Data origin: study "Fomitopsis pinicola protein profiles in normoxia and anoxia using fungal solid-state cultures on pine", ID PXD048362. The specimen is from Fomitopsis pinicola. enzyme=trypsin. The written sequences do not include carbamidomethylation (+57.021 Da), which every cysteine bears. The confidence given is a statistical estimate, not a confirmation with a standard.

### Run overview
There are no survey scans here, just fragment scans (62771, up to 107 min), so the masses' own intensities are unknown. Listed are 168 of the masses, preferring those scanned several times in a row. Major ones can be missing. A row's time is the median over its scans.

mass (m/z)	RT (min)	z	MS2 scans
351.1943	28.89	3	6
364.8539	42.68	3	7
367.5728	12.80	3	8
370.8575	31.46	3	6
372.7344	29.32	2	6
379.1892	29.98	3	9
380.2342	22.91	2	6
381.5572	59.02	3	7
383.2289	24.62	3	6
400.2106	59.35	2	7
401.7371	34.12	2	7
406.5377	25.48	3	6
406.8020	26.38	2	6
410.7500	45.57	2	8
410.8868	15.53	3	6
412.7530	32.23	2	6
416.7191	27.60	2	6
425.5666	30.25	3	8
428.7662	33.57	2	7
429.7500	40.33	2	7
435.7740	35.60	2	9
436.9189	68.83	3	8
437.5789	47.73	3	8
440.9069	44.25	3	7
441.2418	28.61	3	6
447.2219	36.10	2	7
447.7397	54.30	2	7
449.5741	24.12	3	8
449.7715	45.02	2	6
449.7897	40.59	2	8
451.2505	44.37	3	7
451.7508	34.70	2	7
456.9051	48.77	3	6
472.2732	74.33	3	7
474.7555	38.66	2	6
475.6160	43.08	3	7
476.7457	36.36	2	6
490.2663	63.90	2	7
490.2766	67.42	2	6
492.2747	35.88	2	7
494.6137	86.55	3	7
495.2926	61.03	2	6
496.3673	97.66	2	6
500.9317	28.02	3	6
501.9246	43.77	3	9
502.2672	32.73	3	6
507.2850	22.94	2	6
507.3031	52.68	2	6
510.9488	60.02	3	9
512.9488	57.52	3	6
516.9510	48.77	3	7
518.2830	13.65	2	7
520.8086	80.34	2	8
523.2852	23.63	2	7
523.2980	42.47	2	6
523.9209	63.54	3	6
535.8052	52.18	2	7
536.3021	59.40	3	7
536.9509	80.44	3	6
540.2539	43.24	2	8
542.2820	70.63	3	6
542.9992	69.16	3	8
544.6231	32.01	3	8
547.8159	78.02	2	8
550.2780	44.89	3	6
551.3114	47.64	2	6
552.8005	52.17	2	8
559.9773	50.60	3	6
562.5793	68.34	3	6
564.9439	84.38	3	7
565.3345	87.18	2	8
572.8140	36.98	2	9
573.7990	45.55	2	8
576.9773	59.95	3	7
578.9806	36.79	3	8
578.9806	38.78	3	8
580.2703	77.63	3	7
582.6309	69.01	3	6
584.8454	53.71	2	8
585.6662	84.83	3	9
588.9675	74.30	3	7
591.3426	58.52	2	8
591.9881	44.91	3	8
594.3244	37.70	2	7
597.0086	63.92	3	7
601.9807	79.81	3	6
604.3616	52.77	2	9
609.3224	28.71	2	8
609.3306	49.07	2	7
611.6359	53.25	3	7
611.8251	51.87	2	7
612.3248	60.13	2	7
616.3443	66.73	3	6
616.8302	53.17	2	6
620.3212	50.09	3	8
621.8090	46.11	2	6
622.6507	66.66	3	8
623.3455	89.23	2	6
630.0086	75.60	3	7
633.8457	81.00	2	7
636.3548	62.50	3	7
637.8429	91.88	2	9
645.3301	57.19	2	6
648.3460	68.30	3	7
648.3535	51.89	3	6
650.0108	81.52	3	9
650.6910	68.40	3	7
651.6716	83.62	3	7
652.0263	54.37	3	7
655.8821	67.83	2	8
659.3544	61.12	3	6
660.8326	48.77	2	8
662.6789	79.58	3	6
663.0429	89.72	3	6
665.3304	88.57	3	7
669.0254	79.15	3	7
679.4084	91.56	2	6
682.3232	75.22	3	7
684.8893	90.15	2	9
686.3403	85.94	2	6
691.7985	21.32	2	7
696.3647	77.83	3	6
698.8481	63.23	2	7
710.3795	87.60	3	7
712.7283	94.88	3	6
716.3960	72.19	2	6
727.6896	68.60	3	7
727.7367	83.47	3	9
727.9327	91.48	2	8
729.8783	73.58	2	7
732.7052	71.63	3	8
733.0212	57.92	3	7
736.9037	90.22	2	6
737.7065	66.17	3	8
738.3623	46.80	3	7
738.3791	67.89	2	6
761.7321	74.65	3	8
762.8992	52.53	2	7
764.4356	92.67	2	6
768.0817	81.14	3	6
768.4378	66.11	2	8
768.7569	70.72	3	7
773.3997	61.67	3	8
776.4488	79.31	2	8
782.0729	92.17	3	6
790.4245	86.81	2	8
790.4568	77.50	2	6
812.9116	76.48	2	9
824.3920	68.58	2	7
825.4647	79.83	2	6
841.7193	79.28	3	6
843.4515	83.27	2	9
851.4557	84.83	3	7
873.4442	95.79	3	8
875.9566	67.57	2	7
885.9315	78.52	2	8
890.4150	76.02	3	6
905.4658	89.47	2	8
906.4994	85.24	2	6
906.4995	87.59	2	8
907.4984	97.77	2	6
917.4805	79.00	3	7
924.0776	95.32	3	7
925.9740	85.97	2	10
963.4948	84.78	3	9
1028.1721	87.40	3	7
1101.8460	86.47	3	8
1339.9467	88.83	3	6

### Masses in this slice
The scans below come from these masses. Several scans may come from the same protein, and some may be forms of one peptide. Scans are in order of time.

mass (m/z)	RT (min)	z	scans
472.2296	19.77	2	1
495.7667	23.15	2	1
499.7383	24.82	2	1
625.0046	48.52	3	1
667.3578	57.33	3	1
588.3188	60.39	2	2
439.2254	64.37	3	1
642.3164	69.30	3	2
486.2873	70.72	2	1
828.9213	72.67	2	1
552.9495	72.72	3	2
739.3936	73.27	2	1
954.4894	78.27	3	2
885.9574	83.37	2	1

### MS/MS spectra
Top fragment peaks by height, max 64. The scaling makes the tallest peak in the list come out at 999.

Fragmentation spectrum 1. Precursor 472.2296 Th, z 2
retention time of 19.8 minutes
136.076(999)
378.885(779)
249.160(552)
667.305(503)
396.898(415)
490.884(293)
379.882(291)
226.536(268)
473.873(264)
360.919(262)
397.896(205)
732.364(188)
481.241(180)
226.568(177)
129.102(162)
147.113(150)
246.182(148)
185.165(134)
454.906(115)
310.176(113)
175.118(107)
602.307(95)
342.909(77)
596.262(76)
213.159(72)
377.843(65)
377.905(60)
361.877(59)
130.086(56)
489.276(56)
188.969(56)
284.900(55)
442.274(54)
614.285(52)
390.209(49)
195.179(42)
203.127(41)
Match: YIADGNYK
Match confidence: near certain
Peak assignments:
- immonium Y, 136.08
- a2, 249.16
- y6, 667.31
- y4, 481.24
- y1-H2O, 129.10
- y1, 147.11
- y2, 310.18
- y5, 596.26
- y1-NH3, 130.09

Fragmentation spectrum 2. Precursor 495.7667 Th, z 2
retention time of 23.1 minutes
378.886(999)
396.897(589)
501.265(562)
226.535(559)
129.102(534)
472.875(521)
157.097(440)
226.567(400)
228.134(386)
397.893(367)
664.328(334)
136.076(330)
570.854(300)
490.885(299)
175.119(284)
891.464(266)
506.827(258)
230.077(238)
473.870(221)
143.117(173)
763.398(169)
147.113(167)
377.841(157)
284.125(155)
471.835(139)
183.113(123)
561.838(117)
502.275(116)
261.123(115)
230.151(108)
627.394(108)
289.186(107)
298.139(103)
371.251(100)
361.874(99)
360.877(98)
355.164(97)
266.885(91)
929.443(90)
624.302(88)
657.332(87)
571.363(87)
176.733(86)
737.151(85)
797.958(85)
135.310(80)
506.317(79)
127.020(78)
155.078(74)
Match: VGAVYPDAAK
Match confidence: near certain
Peak assignments:
- y5, 501.27
- a2, 129.10
- b2, 157.10
- b3, 228.13
- y6, 664.33
- immonium Y, 136.08
- y7, 763.40
- y1, 147.11
- int PDA, 284.13
- y3, 289.19

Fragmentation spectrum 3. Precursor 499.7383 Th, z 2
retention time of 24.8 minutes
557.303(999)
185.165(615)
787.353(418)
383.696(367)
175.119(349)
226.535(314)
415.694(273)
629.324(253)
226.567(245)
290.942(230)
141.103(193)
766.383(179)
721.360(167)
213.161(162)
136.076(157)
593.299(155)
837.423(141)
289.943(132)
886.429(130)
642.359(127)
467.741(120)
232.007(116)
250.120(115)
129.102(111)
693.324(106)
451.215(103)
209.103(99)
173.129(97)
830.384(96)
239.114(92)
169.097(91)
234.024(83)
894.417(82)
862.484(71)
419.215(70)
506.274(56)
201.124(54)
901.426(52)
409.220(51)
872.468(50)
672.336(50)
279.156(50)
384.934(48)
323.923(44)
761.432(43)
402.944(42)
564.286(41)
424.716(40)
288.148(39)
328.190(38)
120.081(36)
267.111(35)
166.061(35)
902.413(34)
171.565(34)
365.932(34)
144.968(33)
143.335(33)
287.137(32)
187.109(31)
Match: NYQSPSFR
Match confidence: very likely
Peak assignments:
- y1, 175.12
- y6, 721.36
- immonium Y, 136.08
- y5, 593.30
- a2, 250.12
- y4, 506.27
- y3, 409.22
- y5-H2O 2+, 288.15
- immonium F, 120.08
Apparently also in the isolation window: LVDDPAVDR/2 at m/z 500.26, with b2 213.16, y5 557.30, y6 672.34, y7 787.35, y8 886.43

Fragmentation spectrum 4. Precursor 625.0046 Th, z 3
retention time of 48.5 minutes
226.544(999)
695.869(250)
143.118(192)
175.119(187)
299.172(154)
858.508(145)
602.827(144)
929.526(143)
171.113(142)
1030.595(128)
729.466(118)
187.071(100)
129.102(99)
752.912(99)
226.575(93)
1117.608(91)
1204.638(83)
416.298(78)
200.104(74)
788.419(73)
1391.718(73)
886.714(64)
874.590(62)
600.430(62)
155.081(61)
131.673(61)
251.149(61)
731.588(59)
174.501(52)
Match: VAQALGESSTAEEALLKR
Match confidence: near certain
Peak assignments:
- y13 2+, 695.87
- a2, 143.12
- y1, 175.12
- b3, 299.17
- y7, 858.51
- y11 2+, 602.83
- y8, 929.53
- b2, 171.11
- y9, 1030.60
- y6, 729.47
- int GE, 187.07
- y10, 1117.61
- y11, 1204.64
- y3, 416.30
- int AQ, 200.10
- y5, 600.43

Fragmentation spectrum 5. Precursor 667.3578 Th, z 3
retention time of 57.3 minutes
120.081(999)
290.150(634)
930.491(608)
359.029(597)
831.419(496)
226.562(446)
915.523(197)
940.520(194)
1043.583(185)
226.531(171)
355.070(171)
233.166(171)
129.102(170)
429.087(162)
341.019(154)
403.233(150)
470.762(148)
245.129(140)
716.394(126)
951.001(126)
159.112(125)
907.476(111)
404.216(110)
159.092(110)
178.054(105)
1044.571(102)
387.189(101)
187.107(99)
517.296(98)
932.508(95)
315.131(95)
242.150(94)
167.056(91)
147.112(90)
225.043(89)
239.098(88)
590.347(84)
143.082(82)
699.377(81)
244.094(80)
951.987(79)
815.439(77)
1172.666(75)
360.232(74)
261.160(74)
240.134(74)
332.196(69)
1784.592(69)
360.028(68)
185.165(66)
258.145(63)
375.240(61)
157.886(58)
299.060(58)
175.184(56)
Match: VSGEDQLVEKPLDLASTAK
Match confidence: very likely
Peak assignments:
- y9, 915.52
- y1-H2O, 129.10
- y18 2+, 951.00
- a2, 159.11
- y17 2+, 907.48
- b2, 187.11
- y1, 147.11
- y6, 590.35
- y11, 1172.67
Apparently also in the isolation window: AAFLVDQAIQEK/2 at m/z 666.86, with b2 143.08, b3 290.15, b4 403.23, y3 404.22, y4 517.30, y6 716.39, y7 831.42, y8 930.49

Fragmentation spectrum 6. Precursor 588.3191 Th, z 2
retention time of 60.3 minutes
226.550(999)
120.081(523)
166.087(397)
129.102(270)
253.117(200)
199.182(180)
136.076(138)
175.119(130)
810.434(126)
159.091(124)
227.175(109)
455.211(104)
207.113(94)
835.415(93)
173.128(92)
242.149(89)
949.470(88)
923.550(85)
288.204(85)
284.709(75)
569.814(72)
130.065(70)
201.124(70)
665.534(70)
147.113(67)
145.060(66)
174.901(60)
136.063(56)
Match: LLNKPEDISF
Match confidence: near certain
Peak assignments:
- immonium F, 120.08
- y1, 166.09
- y2, 253.12
- a2, 199.18
- b7, 810.43
- b2, 227.18
- int PEDI, 455.21
- y7, 835.42
- y8, 949.47

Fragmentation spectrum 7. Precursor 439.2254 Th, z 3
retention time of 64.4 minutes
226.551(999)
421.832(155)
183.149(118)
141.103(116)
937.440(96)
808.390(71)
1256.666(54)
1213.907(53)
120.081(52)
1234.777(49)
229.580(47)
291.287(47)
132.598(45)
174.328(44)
Match: APPLEMFHFAR
Match confidence: toss-up
Peak assignments:
- a2, 141.10
- y7, 937.44
- y6, 808.39
- immonium F, 120.08

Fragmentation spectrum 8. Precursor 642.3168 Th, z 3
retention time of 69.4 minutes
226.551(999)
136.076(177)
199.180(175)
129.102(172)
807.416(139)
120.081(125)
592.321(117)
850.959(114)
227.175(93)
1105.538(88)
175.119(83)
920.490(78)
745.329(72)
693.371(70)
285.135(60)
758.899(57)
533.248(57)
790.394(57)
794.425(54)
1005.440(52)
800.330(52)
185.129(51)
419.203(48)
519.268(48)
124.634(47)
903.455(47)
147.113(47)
Match: FHTFPDPYLNTGVNFR
Match confidence: near certain
Peak assignments:
- immonium Y, 136.08
- y7, 807.42
- immonium F, 120.08
- y5, 592.32
- y1, 175.12
- y8, 920.49
- b6, 745.33
- y6, 693.37
- b2, 285.14
- b4, 533.25
- y7-NH3, 790.39
- b8, 1005.44
- y3-NH3, 419.20
- y8-NH3, 903.46

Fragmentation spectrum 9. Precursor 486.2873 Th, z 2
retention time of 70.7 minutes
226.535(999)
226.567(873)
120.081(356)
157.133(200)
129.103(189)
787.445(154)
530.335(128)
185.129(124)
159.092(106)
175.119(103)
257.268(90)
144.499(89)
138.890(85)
Match: ALAWLIER
Match confidence: very likely
Peak assignments:
- a2, 157.13
- y6, 787.45
- y4, 530.34
- b2, 185.13
- immonium W, 159.09
- y1, 175.12

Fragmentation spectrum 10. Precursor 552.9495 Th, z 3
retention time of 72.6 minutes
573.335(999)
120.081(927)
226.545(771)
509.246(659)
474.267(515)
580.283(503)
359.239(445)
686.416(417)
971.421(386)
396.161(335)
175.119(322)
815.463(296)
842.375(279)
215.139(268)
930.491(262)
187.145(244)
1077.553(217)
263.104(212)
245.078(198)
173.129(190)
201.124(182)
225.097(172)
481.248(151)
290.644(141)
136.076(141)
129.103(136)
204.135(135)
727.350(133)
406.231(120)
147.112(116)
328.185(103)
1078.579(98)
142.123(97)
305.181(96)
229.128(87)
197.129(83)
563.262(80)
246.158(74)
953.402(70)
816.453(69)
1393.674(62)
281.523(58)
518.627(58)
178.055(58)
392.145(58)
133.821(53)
Match: HSGNIAFDEIVDIAR
Match confidence: near certain
Peak assignments:
- y5, 573.34
- immonium F, 120.08
- b5, 509.25
- y4, 474.27
- b6, 580.28
- y3, 359.24
- y6, 686.42
- b9, 971.42
- b4, 396.16
- y1, 175.12
- y7, 815.46
- b8, 842.38
- y8, 930.49
- y9, 1077.55
- int FD, 263.10
- int DE, 245.08
- b2, 225.10
- a5, 481.25
- b6 2+, 290.64
- b7, 727.35
- int IVD, 328.19
- y2-NH3, 229.13
- b6-NH3, 563.26
- y2, 246.16
- b9-H2O, 953.40
- b13-H2O, 1393.67
- int FDE, 392.15

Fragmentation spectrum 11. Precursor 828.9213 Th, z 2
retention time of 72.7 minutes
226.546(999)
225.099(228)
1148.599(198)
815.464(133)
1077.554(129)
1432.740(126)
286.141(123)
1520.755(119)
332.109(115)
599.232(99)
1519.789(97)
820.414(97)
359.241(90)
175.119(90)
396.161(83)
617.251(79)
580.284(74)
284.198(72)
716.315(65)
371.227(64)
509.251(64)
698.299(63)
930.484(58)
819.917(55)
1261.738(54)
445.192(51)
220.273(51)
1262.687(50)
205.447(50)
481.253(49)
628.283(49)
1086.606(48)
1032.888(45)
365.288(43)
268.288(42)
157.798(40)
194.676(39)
Same neutral mass as scan 10, in a different charge state and at about the same time. Recurring here: that scan's b4, b5, b6, y1, y3, y7, y8 and y9.
Match: HSGNIAFDEIVDIAR
Match confidence: near certain
Peak assignments:
- b2, 225.10
- y10, 1148.60
- y7, 815.46
- y9, 1077.55
- y13, 1432.74
- y14, 1519.79
- precursor-NH3 2+, 820.41
- y3, 359.24
- y1, 175.12
- b4, 396.16
- b6, 580.28
- b5, 509.25
- y8, 930.48
- precursor-H2O 2+, 819.92
- a5, 481.25

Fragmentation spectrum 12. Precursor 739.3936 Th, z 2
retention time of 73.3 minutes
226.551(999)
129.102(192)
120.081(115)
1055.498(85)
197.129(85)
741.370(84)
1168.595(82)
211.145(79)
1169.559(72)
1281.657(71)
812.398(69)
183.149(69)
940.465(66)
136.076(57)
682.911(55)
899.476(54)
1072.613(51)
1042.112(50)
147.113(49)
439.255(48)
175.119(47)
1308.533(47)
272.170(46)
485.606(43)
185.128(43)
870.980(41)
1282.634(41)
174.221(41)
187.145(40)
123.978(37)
Match: VPLLDQAGPEWPR
Match confidence: near certain
Peak assignments:
- y9, 1055.50
- b2, 197.13
- y6, 741.37
- y10, 1168.60
- y11, 1281.66
- y7, 812.40
- y8, 940.47
- int PLLD, 439.26
- y1, 175.12
- y2, 272.17

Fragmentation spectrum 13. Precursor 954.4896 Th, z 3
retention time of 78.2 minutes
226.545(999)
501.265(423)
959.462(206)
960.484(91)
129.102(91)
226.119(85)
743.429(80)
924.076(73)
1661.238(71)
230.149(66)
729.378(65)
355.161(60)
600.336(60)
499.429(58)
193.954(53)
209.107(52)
Match: TKEVVSVLEDGTTVTETITEEVPQEK
Match confidence: toss-up
Peak assignments:
- y4, 501.27
- y8, 959.46
- y1-H2O, 129.10
- b7, 743.43
- b2, 230.15
- y6, 729.38
- int PQE, 355.16
- y5, 600.34

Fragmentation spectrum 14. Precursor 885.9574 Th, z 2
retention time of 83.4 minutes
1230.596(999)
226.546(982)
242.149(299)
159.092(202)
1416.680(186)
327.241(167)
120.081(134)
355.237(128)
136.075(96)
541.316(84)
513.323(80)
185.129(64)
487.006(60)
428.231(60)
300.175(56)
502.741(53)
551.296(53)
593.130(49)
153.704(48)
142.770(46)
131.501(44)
Match: LAGLWPSTTYEYTLR
Match confidence: very likely
Peak assignments:
- y10, 1230.60
- b3, 242.15
- immonium W, 159.09
- y11, 1416.68
- a4, 327.24
- b4, 355.24
- immonium Y, 136.08
- b5, 541.32
- a5, 513.32
- b2, 185.13
- int AGLW, 428.23

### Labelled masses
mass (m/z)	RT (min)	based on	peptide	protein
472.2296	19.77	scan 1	YIADGNYK	PhoD-like phosphatase metallophosphatase domain-containing protein (S8DXM2)
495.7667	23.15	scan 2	VGAVYPDAAK	PhoD-like phosphatase metallophosphatase domain-containing protein (S8DXM2)
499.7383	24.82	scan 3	NYQSPSFR	PhoD-like phosphatase metallophosphatase domain-containing protein (S8DXM2)
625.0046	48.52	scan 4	VAQALGESSTAEEALLKR	Helicase C-terminal domain-containing protein (S8EI76)
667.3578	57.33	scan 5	VSGEDQLVEKPLDLASTAK	Helicase C-terminal domain-containing protein (S8EI76)
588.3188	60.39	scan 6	LLNKPEDISF	NAD-binding protein (S8FCE7)
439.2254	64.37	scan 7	APPLEMFHFAR (uncertain)	Helicase C-terminal domain-containing protein (S8EI76), if the peptide is right
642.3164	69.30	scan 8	FHTFPDPYLNTGVNFR	PhoD-like phosphatase metallophosphatase domain-containing protein (S8DXM2)
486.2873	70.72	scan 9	ALAWLIER	Helicase C-terminal domain-containing protein (S8EI76)
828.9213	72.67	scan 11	HSGNIAFDEIVDIAR	60S ribosomal protein L12 (A0A165RLF8)
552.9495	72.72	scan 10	HSGNIAFDEIVDIAR	60S ribosomal protein L12 (A0A165RLF8)
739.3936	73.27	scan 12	VPLLDQAGPEWPR	Helicase C-terminal domain-containing protein (S8EI76)
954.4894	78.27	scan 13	TKEVVSVLEDGTTVTETITEEVPQEK (uncertain)	PhoD-like phosphatase metallophosphatase domain-containing protein (S8DXM2), if the peptide is right
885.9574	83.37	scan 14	LAGLWPSTTYEYTLR	PhoD-like phosphatase metallophosphatase domain-containing protein (S8DXM2)

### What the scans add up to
- Scans 1, 2, 3, 8 and 14: 5 peptides of PhoD-like phosphatase metallophosphatase domain-containing protein (FOMPIDRAFT_1052580, S8DXM2, Fomitopsis schrenkii). These scans cover residues 151-160, 216-230, 246-261, 389-396 and 632-639 of its 707 residues. Scan 13 may belong here too.
- Scans 4, 5, 9 and 12: 4 peptides of Helicase C-terminal domain-containing protein (FOMPIDRAFT_1142996, S8EI76, Fomitopsis schrenkii). These scans cover residues 560-578, 967-979, 996-1003 and 1803-1820 of its 2211 residues. Scan 7 may belong here too.